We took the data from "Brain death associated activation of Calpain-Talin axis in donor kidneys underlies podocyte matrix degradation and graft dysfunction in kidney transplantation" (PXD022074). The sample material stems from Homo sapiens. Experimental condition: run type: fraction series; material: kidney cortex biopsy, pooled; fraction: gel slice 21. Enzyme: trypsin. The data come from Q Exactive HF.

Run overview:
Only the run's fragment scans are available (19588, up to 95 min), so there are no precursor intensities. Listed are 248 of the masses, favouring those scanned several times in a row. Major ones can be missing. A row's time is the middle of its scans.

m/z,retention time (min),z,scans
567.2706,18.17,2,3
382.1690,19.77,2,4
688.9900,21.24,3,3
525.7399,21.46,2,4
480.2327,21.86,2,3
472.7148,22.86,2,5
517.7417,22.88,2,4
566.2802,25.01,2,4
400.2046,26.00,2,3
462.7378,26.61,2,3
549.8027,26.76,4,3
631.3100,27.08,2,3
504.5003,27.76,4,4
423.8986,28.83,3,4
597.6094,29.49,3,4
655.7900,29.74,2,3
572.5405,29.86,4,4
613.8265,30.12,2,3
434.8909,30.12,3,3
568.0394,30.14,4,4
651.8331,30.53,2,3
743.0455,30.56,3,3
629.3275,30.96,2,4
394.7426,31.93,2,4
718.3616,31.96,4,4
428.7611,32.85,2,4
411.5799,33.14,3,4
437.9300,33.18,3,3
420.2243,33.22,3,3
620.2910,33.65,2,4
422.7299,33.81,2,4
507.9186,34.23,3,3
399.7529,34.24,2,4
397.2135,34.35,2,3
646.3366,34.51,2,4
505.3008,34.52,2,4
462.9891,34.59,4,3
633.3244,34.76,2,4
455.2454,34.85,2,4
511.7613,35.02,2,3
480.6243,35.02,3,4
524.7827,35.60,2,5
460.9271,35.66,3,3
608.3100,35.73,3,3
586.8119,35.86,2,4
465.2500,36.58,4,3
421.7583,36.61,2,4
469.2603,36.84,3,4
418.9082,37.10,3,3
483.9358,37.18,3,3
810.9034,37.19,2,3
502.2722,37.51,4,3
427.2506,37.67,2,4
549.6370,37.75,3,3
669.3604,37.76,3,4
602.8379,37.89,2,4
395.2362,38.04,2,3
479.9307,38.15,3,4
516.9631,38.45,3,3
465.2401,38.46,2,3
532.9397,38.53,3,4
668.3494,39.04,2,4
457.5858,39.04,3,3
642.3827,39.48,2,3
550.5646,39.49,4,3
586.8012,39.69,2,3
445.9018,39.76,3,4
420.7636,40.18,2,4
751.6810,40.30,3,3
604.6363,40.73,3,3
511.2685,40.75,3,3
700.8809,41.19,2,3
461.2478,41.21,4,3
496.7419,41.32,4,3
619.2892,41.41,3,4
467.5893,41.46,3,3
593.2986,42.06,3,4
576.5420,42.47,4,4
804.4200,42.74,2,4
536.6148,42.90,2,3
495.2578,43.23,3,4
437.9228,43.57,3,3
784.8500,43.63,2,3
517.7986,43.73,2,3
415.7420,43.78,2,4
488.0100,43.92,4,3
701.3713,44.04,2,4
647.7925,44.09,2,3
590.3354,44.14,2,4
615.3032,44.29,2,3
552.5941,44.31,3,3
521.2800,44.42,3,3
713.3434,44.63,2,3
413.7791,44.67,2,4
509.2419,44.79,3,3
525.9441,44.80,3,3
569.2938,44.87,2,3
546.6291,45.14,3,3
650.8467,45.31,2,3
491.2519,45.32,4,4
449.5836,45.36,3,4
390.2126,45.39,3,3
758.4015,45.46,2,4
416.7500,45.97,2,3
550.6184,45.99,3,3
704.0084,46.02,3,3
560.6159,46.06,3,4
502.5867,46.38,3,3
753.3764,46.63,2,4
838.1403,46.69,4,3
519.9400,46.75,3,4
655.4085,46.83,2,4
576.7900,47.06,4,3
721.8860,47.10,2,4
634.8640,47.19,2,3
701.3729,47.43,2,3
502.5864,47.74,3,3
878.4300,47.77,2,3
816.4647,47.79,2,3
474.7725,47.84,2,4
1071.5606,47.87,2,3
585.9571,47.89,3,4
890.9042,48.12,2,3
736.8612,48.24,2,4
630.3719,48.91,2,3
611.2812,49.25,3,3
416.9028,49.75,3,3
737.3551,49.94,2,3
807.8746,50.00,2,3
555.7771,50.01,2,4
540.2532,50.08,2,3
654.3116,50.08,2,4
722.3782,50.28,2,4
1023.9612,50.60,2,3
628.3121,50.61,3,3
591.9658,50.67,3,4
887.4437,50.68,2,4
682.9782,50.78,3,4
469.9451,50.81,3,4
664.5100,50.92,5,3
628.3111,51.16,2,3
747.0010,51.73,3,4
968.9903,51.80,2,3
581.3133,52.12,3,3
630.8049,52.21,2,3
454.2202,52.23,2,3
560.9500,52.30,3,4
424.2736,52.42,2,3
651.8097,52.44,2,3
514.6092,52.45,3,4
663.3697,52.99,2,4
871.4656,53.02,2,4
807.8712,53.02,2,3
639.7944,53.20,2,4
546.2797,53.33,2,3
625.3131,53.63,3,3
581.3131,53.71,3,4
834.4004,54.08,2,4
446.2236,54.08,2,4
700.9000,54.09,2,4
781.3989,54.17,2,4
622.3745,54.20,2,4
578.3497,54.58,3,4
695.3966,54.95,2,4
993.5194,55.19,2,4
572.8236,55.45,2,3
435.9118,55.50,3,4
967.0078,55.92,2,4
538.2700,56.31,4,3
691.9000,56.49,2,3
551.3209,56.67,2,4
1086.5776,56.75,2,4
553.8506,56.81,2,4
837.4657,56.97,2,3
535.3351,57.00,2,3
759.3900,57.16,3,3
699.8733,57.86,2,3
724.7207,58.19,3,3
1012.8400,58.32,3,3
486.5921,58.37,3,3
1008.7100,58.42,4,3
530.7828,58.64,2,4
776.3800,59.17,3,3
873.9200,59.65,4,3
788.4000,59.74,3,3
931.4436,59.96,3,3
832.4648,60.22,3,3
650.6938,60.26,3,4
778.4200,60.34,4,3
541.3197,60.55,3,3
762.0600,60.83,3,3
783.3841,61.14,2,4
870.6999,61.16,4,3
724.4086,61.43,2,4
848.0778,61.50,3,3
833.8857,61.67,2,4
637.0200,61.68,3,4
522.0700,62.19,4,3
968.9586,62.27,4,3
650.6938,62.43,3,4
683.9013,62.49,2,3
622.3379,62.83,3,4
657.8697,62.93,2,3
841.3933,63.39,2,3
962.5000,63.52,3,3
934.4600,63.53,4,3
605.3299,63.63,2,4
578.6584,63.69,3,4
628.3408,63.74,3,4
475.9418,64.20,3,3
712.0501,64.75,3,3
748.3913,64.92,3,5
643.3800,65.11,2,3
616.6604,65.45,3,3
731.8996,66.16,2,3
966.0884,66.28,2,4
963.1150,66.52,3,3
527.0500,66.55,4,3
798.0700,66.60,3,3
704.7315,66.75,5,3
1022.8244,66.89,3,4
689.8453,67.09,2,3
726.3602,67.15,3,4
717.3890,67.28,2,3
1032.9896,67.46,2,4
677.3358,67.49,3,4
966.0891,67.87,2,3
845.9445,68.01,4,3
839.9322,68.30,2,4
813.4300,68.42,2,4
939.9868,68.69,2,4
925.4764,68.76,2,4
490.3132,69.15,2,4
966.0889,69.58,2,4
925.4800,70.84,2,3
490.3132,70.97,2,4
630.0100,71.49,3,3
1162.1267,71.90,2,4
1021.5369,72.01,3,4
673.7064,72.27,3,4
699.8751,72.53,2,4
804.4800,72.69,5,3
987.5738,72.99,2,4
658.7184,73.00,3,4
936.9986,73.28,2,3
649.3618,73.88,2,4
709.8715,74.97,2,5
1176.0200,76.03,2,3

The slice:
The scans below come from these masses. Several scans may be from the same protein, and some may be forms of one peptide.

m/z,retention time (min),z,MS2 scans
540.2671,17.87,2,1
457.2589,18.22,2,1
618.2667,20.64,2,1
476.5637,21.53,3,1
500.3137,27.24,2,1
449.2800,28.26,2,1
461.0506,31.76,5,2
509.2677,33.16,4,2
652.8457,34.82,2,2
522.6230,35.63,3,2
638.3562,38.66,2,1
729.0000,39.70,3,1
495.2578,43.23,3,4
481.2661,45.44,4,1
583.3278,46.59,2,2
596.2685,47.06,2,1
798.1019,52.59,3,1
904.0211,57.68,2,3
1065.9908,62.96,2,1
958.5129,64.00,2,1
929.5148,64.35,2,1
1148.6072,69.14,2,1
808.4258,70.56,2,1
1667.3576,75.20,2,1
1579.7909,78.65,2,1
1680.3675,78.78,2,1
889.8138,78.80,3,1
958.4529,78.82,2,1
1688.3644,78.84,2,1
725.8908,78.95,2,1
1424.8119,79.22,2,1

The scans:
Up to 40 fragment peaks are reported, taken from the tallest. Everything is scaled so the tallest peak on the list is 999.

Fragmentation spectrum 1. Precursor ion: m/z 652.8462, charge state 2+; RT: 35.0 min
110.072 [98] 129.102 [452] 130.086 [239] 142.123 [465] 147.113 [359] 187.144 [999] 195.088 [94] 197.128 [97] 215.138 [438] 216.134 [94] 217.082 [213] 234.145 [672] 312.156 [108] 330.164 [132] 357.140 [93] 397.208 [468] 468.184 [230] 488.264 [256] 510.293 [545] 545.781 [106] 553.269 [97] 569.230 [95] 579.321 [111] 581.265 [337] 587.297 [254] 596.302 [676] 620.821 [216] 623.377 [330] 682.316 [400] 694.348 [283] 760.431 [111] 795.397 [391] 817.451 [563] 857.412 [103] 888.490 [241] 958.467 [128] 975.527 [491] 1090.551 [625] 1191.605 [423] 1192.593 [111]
Peak annotations:
147.113  y1 +K
234.145  y2 +S
397.208  y3 +Y
510.293  y4 +L
623.377  y5 +I
760.431  y6 +H
817.451  y7 +G
888.490  y8 +A
975.527  y9 +S
488.264  y9++
1090.551  y10 +D
545.781  y10++
1191.605  y11 +T
596.302  y11++
215.138  b2 +IT
330.164  b3 +D
682.316  b7
795.397  b8 +I
129.102  y1-H2O
130.086  y1-NH3
216.134  y2-H2O
587.297  y11-H2O++
197.128  b2-H2O
312.156  b3-H2O
187.144  a2
195.088  GH internal
217.082  TD internal
110.072  imm. H
Top candidate: ITDSAGHILYSK (confident, 99%)
From: Transmembrane emp24 domain-containing protein 10 (TMED10, P49755)

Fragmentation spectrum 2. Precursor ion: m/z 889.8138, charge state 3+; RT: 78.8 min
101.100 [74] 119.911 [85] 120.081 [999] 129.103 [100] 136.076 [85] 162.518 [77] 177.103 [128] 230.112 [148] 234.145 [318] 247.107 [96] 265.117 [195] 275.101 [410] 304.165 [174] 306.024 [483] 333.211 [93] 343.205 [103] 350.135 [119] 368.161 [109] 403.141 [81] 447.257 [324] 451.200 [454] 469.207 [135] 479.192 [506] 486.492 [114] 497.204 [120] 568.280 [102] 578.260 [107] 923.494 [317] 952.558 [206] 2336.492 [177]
Peak annotations:
234.145  y2 +SK
333.211  y3 +V
447.257  y4 +N
952.558  y9
350.135  b3 +EYG
497.204  b4 +F
923.494  b8
129.103  y1-H2O
275.101  b2-H2O
479.192  b4-H2O
578.260  b5-H2O
265.117  a2
469.207  a4
230.112  TGA internal
304.165  GFV internal
368.161  YGF internal
120.081  imm. F
136.076  imm. Y
Top candidate: EYGFVLLTGAASFIM(ox)VAHLAINVSK (fairly confident, 90%)
From: Glutathione S-transferase 3, mitochondrial (MGST3, O14880)

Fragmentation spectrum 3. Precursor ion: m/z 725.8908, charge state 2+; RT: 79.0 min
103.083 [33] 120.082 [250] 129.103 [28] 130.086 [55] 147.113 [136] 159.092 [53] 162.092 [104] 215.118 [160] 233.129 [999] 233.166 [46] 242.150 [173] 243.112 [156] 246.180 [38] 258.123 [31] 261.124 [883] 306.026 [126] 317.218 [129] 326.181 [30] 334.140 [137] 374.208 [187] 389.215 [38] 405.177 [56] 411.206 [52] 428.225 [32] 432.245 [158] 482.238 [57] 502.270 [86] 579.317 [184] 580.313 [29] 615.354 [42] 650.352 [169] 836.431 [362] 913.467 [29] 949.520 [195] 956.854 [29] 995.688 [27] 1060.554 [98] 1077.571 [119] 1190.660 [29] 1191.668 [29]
Peak annotations:
147.113  y1 +K
246.180  y2 +V
317.218  y3 +A
432.245  y4 +D
579.317  y5 +F
650.352  y6 +A
836.431  y7 +W
949.520  y8 +L
1077.571  y9 +Q
1190.660  y10 +I
261.124  b2 +(ac)-AF
374.208  b3 +I
502.270  b4 +Q
615.354  b5 +L
129.103  y1-H2O
130.086  y1-NH3
1060.554  y9-NH3
243.112  b2-H2O
233.129  a2
242.150  IQ internal
258.123  WA internal
334.140  AFD internal
405.177  AFDA internal
120.082  imm. F
159.092  imm. W
1191.668  y10 isotope
Top candidate: (ac)-AFIQLWAFDAVK (fairly confident, 85%)
From: Protein AMBP (AMBP, P02760)

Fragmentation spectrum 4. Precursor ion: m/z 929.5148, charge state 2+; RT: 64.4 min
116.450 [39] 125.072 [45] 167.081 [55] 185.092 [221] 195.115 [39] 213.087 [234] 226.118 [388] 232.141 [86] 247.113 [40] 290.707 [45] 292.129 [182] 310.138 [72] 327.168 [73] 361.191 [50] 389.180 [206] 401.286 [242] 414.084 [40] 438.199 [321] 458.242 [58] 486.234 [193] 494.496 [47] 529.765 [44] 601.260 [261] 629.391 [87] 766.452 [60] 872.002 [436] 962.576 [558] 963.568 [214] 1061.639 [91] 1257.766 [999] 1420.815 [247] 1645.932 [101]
Peak annotations:
401.286  y3 +RII
629.391  y5 +LD
766.452  y6 +H
962.576  y8 +PV
1061.639  y9 +V
1257.766  y11 +PV
1420.815  y12 +Y
1645.932  y14 +PQ
872.002  y15++ +P
213.087  b2 +DP
310.138  b3 +P
438.199  b4 +Q
601.260  b5 +Y
292.129  b3-H2O
185.092  a2
226.118  PQ internal
389.180  PQY internal
486.234  PPQY internal
Top candidate: DPPQYPVVPVHLDRII (confident, 99%)
From: Non-secretory ribonuclease (RNASE2, P10153)

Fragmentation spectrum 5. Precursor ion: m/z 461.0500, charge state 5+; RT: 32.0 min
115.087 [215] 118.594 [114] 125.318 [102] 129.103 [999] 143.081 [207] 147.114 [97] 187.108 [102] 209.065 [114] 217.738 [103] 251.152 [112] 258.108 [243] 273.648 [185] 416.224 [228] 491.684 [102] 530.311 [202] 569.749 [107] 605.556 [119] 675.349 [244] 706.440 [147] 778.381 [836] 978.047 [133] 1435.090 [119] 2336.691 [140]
Peak annotations:
147.114  y1 +K
258.108  b2 +EQ
129.103  y1-H2O
978.047  y17-H2O++
Top candidate: EQARLISDANQKLQIGLEM(ox)K (doubtful, 30%)

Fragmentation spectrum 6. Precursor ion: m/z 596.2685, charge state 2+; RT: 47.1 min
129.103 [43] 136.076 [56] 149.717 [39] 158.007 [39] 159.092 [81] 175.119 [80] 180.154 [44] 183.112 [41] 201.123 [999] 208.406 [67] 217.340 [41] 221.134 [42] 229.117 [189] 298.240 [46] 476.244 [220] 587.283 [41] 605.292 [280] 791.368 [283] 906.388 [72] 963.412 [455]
Peak annotations:
175.119  y1 +R
476.244  y4 +ATE
605.292  y5 +E
791.368  y6 +W
906.388  y7 +D
963.412  y8 +G
229.117  b2 +DL
587.283  y5-H2O
201.123  a2
159.092  imm. W
Top candidate: DLGDWEATER (confident, 99%)
From: L-xylulose reductase (DCXR, Q7Z4W1)

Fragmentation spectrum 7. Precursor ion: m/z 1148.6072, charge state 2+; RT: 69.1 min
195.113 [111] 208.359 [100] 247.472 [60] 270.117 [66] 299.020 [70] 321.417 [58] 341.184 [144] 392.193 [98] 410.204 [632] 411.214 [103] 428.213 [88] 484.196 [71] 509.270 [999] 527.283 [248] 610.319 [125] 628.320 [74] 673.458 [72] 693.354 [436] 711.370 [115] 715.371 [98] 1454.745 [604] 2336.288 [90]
Peak annotations:
1454.745  y13
341.184  b3 +(ac)-LGQ
428.213  b4 +S
527.283  b5 +V
628.320  b6 +T
195.113  b2-H2O
410.204  b4-H2O
509.270  b5-H2O
610.319  b6-H2O
711.370  b7-H2O
Top candidate: (ac)-LGQSVTTIPTVGFNVETVTYK (tentative, 40%)
From: ADP-ribosylation factor 6 (ARF6, P62330), if the peptide is right

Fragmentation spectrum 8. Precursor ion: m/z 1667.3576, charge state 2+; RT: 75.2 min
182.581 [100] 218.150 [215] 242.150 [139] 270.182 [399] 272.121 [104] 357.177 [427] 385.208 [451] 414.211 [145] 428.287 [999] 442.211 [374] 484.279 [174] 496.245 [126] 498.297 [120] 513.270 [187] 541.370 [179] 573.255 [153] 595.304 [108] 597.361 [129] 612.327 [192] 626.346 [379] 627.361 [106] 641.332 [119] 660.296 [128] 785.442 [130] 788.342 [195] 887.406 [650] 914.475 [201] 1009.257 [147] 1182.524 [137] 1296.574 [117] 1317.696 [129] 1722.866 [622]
Peak annotations:
218.150  y2 +AK
428.287  y4 +PI
541.370  y5 +I
785.442  y7 +ED
914.475  y8 +E
242.150  b2 +IQ
357.177  b3 +D
513.270  b5 +VG
626.346  b6 +L
496.245  b5-NH3
270.182  VGL internal
272.121  DVG internal
385.208  DVGL internal
442.211  PMGGV internal
573.255  PMGGVM internal
Top candidate: IQDVGLVPMGGVMSGAVPAAAAQEAVEEDIPIAK (fairly confident, 90%)
From: Large ribosomal subunit protein bL12m (MRPL12, P52815)

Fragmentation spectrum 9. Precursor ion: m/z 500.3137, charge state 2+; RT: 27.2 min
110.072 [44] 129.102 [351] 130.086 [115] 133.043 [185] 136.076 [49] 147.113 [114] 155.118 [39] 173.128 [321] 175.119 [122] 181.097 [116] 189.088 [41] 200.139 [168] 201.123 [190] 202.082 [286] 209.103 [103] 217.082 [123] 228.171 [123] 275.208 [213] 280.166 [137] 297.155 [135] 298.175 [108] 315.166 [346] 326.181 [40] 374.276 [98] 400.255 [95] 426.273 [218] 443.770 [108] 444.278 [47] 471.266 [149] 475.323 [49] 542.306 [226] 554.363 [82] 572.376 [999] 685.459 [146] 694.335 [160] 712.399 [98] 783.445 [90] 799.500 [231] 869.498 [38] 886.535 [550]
Peak annotations:
147.113  y1 +K
275.208  y2 +K
374.276  y3 +V
475.323  y4 +T
572.376  y5 +P
685.459  y6 +L
799.500  y7 +N
400.255  y7++
886.535  y8 +S
443.770  y8++
201.123  b2 +IS
315.166  b3 +N
129.102  y1-H2O
130.086  y1-NH3
554.363  y5-H2O
297.155  b3-H2O
173.128  a2
202.082  SN internal
228.171  VK internal
280.166  PTV-H2O internal
298.175  PTV internal
426.273  PTVK internal
Top candidate: ISNLPTVKK (confident, 99%)
From: Glutathione S-transferase A1 (GSTA1, P08263) (or a close relative)

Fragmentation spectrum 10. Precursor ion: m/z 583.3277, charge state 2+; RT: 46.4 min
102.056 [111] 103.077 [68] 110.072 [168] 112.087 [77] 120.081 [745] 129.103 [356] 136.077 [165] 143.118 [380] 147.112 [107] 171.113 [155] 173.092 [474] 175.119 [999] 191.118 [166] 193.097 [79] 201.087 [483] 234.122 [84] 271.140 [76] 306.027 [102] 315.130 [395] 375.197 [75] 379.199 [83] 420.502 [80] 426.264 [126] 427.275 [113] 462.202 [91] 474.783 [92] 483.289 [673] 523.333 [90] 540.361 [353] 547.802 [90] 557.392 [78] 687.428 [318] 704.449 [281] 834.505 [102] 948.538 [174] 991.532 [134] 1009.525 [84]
Peak annotations:
175.119  y1 +R
557.392  y4 +ILR
704.449  y5 +F
426.264  y6++ +F
483.289  y7++ +N
547.802  y8++ +E
201.087  b2 +AE
315.130  b3 +N
462.202  b4 +F
991.532  b8
427.275  y3-NH3
540.361  y4-NH3
687.428  y5-NH3
834.505  y6-NH3
948.538  y7-NH3
474.783  y7-NH3++
173.092  a2
102.056  imm. E
112.087  imm. R-NH3
120.081  imm. F
Top candidate: AENFFILRR (confident, 99%)
From: Actin-related protein 2/3 complex subunit 4 (ARPC4, P59998)

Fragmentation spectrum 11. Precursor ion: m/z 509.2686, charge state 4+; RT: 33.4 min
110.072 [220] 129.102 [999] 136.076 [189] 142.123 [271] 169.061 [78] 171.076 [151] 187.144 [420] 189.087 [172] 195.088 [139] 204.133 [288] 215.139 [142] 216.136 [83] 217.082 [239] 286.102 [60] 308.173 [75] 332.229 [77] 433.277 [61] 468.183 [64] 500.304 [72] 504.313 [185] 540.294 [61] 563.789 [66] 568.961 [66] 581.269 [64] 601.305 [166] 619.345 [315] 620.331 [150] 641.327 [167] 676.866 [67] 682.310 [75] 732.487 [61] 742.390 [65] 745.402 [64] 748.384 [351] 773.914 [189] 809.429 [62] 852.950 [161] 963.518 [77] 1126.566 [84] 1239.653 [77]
Relative to scan 1, this peptide measures about 729.37 Da heavier. Shared peaks include that scan's b2 and b7. Shifted by that mass, divided by the ion's charge: that scan's y2 to 963.518 (y9 here), y3 to 1126.566 (y10 here), y4 to 1239.653 (y11 here), y9++ to 852.950 (y16++ here).
Peak annotations:
204.133  y2 +GK
332.229  y3 +K
433.277  y4 +T
504.313  y5 +A
619.345  y6 +D
748.384  y7 +E
963.518  y9 +SK
1126.566  y10 +Y
563.789  y10++
1239.653  y11 +L
620.331  y11++
676.866  y12++ +I
745.402  y13++ +H
773.914  y14++ +G
809.429  y15++ +A
852.950  y16++ +S
568.961  y16+++
215.139  b2 +IT
682.310  b7
129.102  y1-H2O
187.144  a2
189.087  TD-CO internal
195.088  GH internal
216.136  SK internal
217.082  TD internal
308.173  GHI internal
110.072  imm. H
136.076  imm. Y
Top candidate: ITDSAGHILYSKEDATKGK (confident, 99%)
From: Transmembrane emp24 domain-containing protein 10 (TMED10, P49755)

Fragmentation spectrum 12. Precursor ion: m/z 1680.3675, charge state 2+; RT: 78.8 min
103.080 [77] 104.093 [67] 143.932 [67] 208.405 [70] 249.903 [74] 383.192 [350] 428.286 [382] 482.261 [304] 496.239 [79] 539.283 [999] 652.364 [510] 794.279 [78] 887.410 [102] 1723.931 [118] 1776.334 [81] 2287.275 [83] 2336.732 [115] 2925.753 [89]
Peak annotations:
428.286  y4
383.192  b3 +(+26)-IQD
482.261  b4 +V
539.283  b5 +G
652.364  b6 +L
Top candidate: (+26)-IQDVGLVPMGGVMSGAVPAAAAQEAVEEDIPIAK (tentative, 40%)
From: Large ribosomal subunit protein bL12m (MRPL12, P52815), if the peptide is right

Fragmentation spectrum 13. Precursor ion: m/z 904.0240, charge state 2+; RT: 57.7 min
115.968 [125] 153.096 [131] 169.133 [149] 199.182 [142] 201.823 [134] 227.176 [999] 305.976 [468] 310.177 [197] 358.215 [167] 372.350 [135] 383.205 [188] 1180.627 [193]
Peak annotations:
310.177  y2 +YK
227.176  b2 +IL
358.215  b3 +M
199.182  a2
Top candidate: ILMVGLDAAGKTTILYK (tentative, 60%)
From: ADP-ribosylation factor 1 (ARF1, P84077) (or a close relative), if the peptide is right

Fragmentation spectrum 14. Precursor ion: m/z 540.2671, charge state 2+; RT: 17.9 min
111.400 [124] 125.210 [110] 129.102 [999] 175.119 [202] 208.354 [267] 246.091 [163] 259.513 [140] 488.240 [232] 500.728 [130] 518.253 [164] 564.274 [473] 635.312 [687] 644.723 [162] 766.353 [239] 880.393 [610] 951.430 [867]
Peak annotations:
175.119  y1 +R
564.274  y5
635.312  y6 +A
766.353  y7 +M
880.393  y8 +N
951.430  y9 +A
246.091  NM internal
Top candidate: KANMASSSQR (confident, 99%)
From: Centrin-2 (CETN2, P41208)

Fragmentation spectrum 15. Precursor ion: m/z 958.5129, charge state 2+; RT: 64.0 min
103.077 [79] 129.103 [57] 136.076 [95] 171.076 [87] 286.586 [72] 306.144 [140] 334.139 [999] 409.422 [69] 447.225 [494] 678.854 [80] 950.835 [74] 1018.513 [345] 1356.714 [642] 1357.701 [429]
Peak annotations:
1018.513  y10
1356.714  y13 +PLQ
678.854  y13++
171.076  b2 +(ac)-AG
334.139  b3 +Y
447.225  b4 +I
306.144  a3
136.076  imm. Y
Top candidate: (ac)-AGYIIPLQGPGLTTTESR (tentative, 40%)
From: Lysosomal alpha-glucosidase (GAA, P10253), if the peptide is right

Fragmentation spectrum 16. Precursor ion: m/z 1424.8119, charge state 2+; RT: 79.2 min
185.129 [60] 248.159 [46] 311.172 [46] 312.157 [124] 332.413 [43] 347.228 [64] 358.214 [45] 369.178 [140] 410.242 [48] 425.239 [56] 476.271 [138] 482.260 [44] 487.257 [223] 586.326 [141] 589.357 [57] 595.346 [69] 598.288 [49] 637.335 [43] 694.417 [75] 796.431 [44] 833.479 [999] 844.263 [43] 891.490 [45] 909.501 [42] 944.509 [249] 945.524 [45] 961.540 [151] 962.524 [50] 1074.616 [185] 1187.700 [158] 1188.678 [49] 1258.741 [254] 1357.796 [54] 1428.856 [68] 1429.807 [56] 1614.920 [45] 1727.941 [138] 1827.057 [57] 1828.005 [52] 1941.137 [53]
Peak annotations:
248.159  y2 +TK
347.228  y3 +V
476.271  y4 +E
589.357  y5 +L
833.479  y7 +PF
961.540  y8 +Q
1074.616  y9 +L
1187.700  y10 +L
1258.741  y11 +A
1357.796  y12 +V
1428.856  y13 +A
1727.941  y16 +NNA
1827.057  y17 +V
185.129  b2 +AL
796.431  b9
909.501  b10 +L
944.509  y8-NH3
311.172  b4-H2O
410.242  b5-H2O
891.490  b10-H2O
312.157  PVD internal
358.214  PFL internal
369.178  GPVD internal
425.239  PVDL internal
487.257  PFLE internal
586.326  PFLEV internal
Top candidate: ALGSVGPVDLLVNNAAVALLQPFLEVTK (confident, 99%)
From: L-xylulose reductase (DCXR, Q7Z4W1)

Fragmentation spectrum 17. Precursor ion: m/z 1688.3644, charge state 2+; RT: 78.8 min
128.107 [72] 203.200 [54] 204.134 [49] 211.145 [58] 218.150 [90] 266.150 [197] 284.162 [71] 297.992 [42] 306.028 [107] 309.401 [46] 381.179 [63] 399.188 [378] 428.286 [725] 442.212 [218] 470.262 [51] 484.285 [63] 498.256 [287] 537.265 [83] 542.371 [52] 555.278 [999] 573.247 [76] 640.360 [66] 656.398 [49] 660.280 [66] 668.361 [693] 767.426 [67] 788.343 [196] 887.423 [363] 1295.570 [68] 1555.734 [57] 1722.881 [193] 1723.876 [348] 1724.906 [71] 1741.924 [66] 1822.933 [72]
Peak annotations:
218.150  y2 +AK
428.286  y4 +PI
656.398  y6 +DI
1722.881  y17
284.162  b2 +(ac)-IQ
399.188  b3 +D
498.256  b4 +V
555.278  b5 +G
668.361  b6 +L
767.426  b7 +V
266.150  b2-H2O
381.179  b3-H2O
537.265  b5-H2O
128.107  a1
470.262  a4
211.145  IP internal
442.212  PMGGV internal
1723.876  y17 isotope
Top candidate: (ac)-IQDVGLVPMGGVMSGAVPAAAAQEAVEEDIPIAK (tentative, 40%)
From: Large ribosomal subunit protein bL12m (MRPL12, P52815), if the peptide is right

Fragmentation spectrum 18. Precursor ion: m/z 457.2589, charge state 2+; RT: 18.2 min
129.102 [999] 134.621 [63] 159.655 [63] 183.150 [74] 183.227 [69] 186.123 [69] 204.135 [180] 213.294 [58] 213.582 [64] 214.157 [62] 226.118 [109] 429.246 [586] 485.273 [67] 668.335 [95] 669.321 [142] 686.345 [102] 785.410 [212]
Peak annotations:
204.135  y2 +GK
429.246  y4 +PQ
686.345  y6 +QE
785.410  y7 +V
485.273  b4
129.102  y1-H2O
186.123  y2-H2O
668.335  y6-H2O
669.321  y6-NH3
226.118  PQ internal
Top candidate: KVQEPQGK (confident, 99%)
From: Vitamin K epoxide reductase complex subunit 1 (VKORC1, Q9BQB6)

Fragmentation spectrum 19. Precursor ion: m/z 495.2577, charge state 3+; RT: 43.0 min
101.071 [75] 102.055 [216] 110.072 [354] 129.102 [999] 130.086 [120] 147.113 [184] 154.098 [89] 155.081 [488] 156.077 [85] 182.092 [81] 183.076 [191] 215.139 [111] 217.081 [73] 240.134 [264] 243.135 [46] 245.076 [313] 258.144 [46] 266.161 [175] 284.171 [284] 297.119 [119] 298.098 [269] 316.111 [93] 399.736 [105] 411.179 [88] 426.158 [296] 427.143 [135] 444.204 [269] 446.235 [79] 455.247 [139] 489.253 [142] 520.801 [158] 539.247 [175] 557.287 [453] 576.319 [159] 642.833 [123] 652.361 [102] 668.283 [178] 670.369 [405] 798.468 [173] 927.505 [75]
Peak annotations:
147.113  y1 +K
284.171  y2 +H
444.204  y3 +C(cam)
557.287  y4 +L
670.369  y5 +I
798.468  y6 +K
399.736  y6++
927.505  y7 +E
520.801  y8++ +I
642.833  y10++ +DE
129.102  y1-H2O
130.086  y1-NH3
266.161  y2-H2O
455.247  y7-H2O++
576.319  y9-H2O++
182.092  b2-H2O
183.076  b2-NH3
297.119  b3-H2O
426.158  b4-H2O
427.143  b4-NH3
539.247  b5-H2O
668.283  b6-H2O
101.071  a1
489.253  precursor-H2O+++
215.139  EI-CO internal
217.081  DE-CO internal
240.134  EK-H2O internal
243.135  EI internal
245.076  DE internal
258.144  EK internal
298.098  C(cam)H internal
411.179  LC(cam)H internal
102.055  imm. E
110.072  imm. H
Top candidate: QADEIEKILC(cam)HK (confident, 99%)
From: Actin-related protein 2/3 complex subunit 4 (ARPC4, P59998)

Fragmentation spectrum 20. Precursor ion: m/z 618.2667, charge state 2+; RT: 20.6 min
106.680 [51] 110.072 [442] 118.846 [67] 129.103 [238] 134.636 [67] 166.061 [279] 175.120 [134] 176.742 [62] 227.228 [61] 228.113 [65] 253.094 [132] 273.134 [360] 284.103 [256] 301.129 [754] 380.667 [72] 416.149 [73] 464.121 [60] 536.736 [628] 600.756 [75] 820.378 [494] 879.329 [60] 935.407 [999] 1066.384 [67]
Peak annotations:
175.120  y1 +R
820.378  y8
935.407  y9 +D
536.736  y10++ +H
301.129  b2 +YH
273.134  a2
253.094  HD internal
110.072  imm. H
Top candidate: YHDSDEATAAR (fairly confident, 90%)
From: Deoxycytidylate deaminase (DCTD, P32321)

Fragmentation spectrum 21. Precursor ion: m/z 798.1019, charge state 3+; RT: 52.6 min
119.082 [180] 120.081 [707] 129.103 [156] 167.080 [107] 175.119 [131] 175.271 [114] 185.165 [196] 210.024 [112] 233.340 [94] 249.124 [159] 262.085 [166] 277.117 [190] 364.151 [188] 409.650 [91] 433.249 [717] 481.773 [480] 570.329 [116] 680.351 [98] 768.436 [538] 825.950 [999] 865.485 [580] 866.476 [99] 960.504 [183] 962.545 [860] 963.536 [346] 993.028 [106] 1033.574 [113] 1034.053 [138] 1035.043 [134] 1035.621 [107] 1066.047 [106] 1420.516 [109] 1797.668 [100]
Peak annotations:
175.119  y1 +R
570.329  y5
768.436  y7 +PT
865.485  y8 +P
433.249  y8++
962.545  y9 +P
481.773  y9++
1033.574  y10 +A
866.476  y16++
277.117  b2 +FE
364.151  b3 +S
680.351  b12++
960.504  b18++
249.124  a2
120.081  imm. F
Top candidate: FESIAIAQEKLEAPPPTPGQLR (fairly confident, 90%)
From: Transmembrane protein 65 (TMEM65, Q6PI78)

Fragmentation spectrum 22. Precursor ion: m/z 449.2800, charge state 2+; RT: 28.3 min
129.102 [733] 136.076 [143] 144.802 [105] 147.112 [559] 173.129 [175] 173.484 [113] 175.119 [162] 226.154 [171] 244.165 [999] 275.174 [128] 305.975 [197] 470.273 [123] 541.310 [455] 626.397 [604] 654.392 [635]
Peak annotations:
147.112  y1 +K
244.165  y2 +P
470.273  b4
541.310  b5 +A
654.392  b6 +L
129.102  y1-H2O
226.154  y2-H2O
626.397  a6
Top candidate: RLAEALPK (fairly confident, 90%)
From: Transcription factor BTF3 (BTF3, P20290)

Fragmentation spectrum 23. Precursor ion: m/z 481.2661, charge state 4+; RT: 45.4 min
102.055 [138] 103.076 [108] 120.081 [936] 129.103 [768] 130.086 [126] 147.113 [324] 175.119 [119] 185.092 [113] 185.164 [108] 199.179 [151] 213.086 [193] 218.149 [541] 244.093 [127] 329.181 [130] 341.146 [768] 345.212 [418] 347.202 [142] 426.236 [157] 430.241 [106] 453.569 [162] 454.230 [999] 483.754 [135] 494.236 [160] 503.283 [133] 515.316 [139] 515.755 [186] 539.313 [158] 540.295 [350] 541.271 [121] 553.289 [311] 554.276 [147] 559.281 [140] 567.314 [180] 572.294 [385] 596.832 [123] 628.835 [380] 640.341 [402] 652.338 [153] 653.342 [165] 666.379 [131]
Peak annotations:
147.113  y1 +K
218.149  y2 +A
503.283  y5 +GVE
640.341  y6 +H
515.755  y9++ +DM(ox)K
572.294  y10++ +L
628.835  y11++ +I
454.230  b4
567.314  b5 +L
666.379  b6 +V
129.103  y1-H2O
130.086  y1-NH3
329.181  y3-H2O
483.754  y9-CH4SO++
540.295  y10-CH4SO++
426.236  a4
341.146  PDQ internal
102.055  imm. E
Top candidate: IPDQLVILDM(ox)KHGVEAK (confident, 99%)
From: Transmembrane emp24 domain-containing protein 10 (TMED10, P49755)

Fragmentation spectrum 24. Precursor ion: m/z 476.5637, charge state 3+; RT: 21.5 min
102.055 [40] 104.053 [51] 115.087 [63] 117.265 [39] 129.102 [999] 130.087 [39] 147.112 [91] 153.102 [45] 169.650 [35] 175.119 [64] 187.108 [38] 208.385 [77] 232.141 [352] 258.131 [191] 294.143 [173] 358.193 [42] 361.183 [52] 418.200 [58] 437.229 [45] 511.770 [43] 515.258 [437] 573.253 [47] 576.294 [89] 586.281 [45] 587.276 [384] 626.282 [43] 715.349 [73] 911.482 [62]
Peak annotations:
175.119  y1 +R
232.141  y2 +G
418.200  y4 +AD
515.258  y5 +P
258.131  y5++
586.281  b6
115.087  a2
102.055  imm. E
Top candidate: AAKADEEPTPADGR (fairly confident, 90%)
From: Uncharacterized protein KIAA1143 (KIAA1143, Q96AT1)

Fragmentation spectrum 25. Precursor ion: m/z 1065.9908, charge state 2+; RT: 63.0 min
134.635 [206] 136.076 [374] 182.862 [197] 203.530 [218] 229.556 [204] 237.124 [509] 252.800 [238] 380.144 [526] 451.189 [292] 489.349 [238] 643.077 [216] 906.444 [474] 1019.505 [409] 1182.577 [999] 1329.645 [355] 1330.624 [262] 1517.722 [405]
Peak annotations:
906.444  y8
1019.505  y9 +L
1182.577  y10 +Y
1329.645  y11 +F
1517.722  y13 +ST
380.144  b3 +TYD
451.189  b4 +A
237.124  a2
136.076  imm. Y
Top candidate: TYDAYSTFYLNSSGLIC(cam)R (fairly confident, 90%)
From: Uncharacterized protein C6orf136 (C6orf136, Q5SQH8)

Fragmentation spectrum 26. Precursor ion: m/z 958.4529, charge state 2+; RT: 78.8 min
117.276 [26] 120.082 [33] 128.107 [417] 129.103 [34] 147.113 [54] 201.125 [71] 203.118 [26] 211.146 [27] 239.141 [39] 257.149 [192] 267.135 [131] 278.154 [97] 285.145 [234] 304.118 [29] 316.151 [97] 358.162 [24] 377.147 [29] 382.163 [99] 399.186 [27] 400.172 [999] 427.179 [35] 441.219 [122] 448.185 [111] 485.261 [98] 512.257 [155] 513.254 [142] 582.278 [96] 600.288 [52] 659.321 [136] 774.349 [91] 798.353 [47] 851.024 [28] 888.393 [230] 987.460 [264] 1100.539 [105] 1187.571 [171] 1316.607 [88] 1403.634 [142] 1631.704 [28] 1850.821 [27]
Peak annotations:
147.113  y1 +K
278.154  y2 +M
441.219  y3 +Y
512.257  y4 +A
659.321  y5 +F
774.349  y6 +D
888.393  y7 +N
987.460  y8 +V
1100.539  y9 +I
1187.571  y10 +S
1316.607  y11 +E
1403.634  y12 +S
285.145  b2 +(ac)-LE
400.172  b3 +D
513.254  b4 +L
600.288  b5 +S
129.103  y1-H2O
267.135  b2-H2O
382.163  b3-H2O
582.278  b5-H2O
798.353  b7-H2O
128.107  a1
257.149  a2
485.261  a4
201.125  LS internal
316.151  DLS internal
358.162  EDL internal
377.147  NDF internal
448.185  NDFA internal
120.082  imm. F
Top candidate: (ac)-LEDLSESIVNDFAYMK (fairly confident, 85%)
From: Transmembrane emp24 domain-containing protein 10 (TMED10, P49755)

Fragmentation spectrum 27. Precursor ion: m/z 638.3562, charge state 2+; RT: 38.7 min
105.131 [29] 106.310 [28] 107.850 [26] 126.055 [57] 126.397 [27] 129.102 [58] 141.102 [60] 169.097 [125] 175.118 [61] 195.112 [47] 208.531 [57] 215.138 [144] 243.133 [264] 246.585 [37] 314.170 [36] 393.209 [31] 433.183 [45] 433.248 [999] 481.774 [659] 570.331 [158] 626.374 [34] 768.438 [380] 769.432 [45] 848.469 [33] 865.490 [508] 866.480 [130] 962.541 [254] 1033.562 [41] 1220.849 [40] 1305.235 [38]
Against scan 21, this peptide measures about 1116.59 Da lighter. Recurring here: that scan's y1, y5, y7, y8, y8++, y9 and y9++.
Peak annotations:
175.118  y1 +R
570.331  y5
768.438  y7 +PT
865.490  y8 +P
433.248  y8++
962.541  y9 +P
481.774  y9++
243.133  b2 +LE
314.170  b3 +A
848.469  y8-NH3
393.209  b4-H2O
215.138  a2
141.102  AP-CO internal
169.097  AP internal
195.112  PP internal
Top candidate: LEAPPPTPGQLR (confident, 99%)
From: Transmembrane protein 65 (TMEM65, Q6PI78)

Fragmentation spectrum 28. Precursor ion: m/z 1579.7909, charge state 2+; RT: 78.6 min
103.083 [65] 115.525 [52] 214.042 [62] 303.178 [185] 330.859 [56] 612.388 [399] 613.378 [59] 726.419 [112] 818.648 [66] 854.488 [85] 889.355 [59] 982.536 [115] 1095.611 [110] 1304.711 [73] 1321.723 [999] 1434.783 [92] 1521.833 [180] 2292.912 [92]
Peak annotations:
303.178  y2 +QR
612.388  y5 +PLV
726.419  y6 +N
854.488  y7 +Q
982.536  y8 +Q
1095.611  y9 +L
1321.723  y11 +PE
1434.783  y12 +L
1521.833  y13 +S
1304.711  y11-NH3
Top candidate: LDLDNSGSLSVEEFMSLPELQQNPLVQR (fairly confident, 90%)
From: Calcineurin subunit B type 1 (PPP3R1, P63098)

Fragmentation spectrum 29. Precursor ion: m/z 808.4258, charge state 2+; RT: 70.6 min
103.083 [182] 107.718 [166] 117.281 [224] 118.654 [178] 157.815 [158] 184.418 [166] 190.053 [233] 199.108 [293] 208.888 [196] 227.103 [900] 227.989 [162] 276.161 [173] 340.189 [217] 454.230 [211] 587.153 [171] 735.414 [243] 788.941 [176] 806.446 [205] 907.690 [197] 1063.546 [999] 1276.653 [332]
Peak annotations:
735.414  y6
806.446  y7 +A
1063.546  y9 +EQ
1276.653  y11 +NV
227.103  b2 +(+26)-EA
340.189  b3 +I
454.230  b4 +N
199.108  a2
Top candidate: (+26)-EAINVEQAFQTIAR (tentative, 40%)
From: Ras-related protein Rab-7a (RAB7A, P51149), if the peptide is right

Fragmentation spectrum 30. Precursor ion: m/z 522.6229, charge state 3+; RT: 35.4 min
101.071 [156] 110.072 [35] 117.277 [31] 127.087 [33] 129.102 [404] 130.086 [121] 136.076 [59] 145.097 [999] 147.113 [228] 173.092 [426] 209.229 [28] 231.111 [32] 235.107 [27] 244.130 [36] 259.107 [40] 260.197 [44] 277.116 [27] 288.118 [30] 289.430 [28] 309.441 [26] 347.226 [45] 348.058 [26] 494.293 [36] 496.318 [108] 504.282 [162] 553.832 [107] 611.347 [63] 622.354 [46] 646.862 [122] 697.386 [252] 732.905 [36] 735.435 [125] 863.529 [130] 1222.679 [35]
Peak annotations:
147.113  y1 +K
260.197  y2 +L
347.226  y3 +S
494.293  y4 +F
622.354  y5 +Q
735.435  y6 +L
863.529  y7 +K
496.318  y8++ +K
553.832  y9++ +D
611.347  y10++ +D
646.862  y11++ +A
697.386  y12++ +T
732.905  y13++ +A
173.092  b2 +TA
129.102  y1-H2O
130.086  y1-NH3
145.097  a2
235.107  FS internal
244.130  DK internal
288.118  TAD internal
101.071  imm. Q
Top candidate: TATADDKKLQFSLK (confident, 99%)
From: Transcription factor BTF3 (BTF3, P20290)

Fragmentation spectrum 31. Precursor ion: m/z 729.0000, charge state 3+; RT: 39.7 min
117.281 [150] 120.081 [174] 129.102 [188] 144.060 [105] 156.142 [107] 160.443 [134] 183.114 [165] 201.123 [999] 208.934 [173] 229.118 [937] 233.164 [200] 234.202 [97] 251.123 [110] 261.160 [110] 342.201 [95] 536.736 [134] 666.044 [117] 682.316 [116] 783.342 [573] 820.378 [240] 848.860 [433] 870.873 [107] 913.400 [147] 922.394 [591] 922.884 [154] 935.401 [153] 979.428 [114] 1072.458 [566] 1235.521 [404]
Compared with scan 20, the neutral mass is about 949.46 Da heavier. Recurring here: that scan's y8, y9 and y10++.
Peak annotations:
820.378  y8
935.401  y9 +D
1072.458  y10 +H
536.736  y10++
1235.521  y11 +Y
682.316  y12++ +K
783.342  y14++ +SD
922.394  y16++ +FM
229.118  b2 +EV
342.201  b3 +I
848.860  b14++
913.400  y16-H2O++
201.123  a2
233.164  IF-CO internal
261.160  IF internal
120.081  imm. F
Top candidate: EVIFMSDKYHDSDEATAAR (confident, 99%)
From: Deoxycytidylate deaminase (DCTD, P32321)

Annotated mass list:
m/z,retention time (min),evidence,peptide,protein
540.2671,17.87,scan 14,KANMASSSQR,CETN2
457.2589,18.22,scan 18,KVQEPQGK,VKORC1
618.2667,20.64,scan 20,YHDSDEATAAR,DCTD
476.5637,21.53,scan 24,AAKADEEPTPADGR,KIAA1143
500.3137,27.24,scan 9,ISNLPTVKK,GSTA1 (or a close relative)
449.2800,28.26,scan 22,RLAEALPK,BTF3
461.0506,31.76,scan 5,EQARLISDANQKLQIGLEM(ox)K (only a guess),-
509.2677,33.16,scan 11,ITDSAGHILYSKEDATKGK,TMED10
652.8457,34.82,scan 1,ITDSAGHILYSK,TMED10
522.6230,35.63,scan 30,TATADDKKLQFSLK,BTF3
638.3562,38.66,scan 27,LEAPPPTPGQLR,TMEM65
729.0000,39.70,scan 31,EVIFMSDKYHDSDEATAAR,DCTD
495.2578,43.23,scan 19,QADEIEKILC(cam)HK,ARPC4
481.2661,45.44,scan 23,IPDQLVILDM(ox)KHGVEAK,TMED10
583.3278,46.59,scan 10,AENFFILRR,ARPC4
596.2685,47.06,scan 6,DLGDWEATER,DCXR
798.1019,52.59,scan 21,FESIAIAQEKLEAPPPTPGQLR,TMEM65
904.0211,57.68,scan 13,ILMVGLDAAGKTTILYK (uncertain),"ARF1 (or a close relative), if the peptide is right"
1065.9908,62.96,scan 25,TYDAYSTFYLNSSGLIC(cam)R,C6orf136
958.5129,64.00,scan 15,(ac)-AGYIIPLQGPGLTTTESR (only a guess),"GAA, if the peptide is right"
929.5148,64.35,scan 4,DPPQYPVVPVHLDRII,RNASE2
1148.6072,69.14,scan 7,(ac)-LGQSVTTIPTVGFNVETVTYK (only a guess),"ARF6, if the peptide is right"
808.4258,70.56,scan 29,(+26)-EAINVEQAFQTIAR (only a guess),"RAB7A, if the peptide is right"
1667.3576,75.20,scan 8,IQDVGLVPMGGVMSGAVPAAAAQEAVEEDIPIAK,MRPL12
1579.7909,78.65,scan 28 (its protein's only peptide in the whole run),LDLDNSGSLSVEEFMSLPELQQNPLVQR,PPP3R1 (rests on one peptide)
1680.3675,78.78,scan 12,(+26)-IQDVGLVPMGGVMSGAVPAAAAQEAVEEDIPIAK (only a guess),"MRPL12, if the peptide is right"
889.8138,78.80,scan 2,EYGFVLLTGAASFIM(ox)VAHLAINVSK,MGST3
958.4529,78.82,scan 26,(ac)-LEDLSESIVNDFAYMK,TMED10
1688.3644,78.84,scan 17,(ac)-IQDVGLVPMGGVMSGAVPAAAAQEAVEEDIPIAK (only a guess),"MRPL12, if the peptide is right"
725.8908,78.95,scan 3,(ac)-AFIQLWAFDAVK,AMBP
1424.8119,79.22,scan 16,ALGSVGPVDLLVNNAAVALLQPFLEVTK,DCXR

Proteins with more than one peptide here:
- Scans 1, 11, 23 and 26: 4 peptides of Transmembrane emp24 domain-containing protein 10 (TMED10, P49755). These scans cover residues 76-94, 117-133 and 154-169 of its 219 residues.
- Scans 6 and 16: 2 peptides of L-xylulose reductase (DCXR, Q7Z4W1). These scans cover residues 60-97 of its 244 residues.
- Scans 10 and 19: 2 peptides of Actin-related protein 2/3 complex subunit 4 (ARPC4, P59998). These scans cover residues 78-89 and 98-106 of its 168 residues.
- Scans 20 and 31: 2 peptides of Deoxycytidylate deaminase (DCTD, P32321). These scans cover residues 124-142 of its 178 residues.
- Scans 21 and 27: 2 peptides of Transmembrane protein 65 (TMEM65, Q6PI78). These scans cover residues 94-115 of its 240 residues.
- Scans 22 and 30: 2 peptides of Transcription factor BTF3 (BTF3, P20290). These scans cover residues 80-93 and 164-171 of its 206 residues.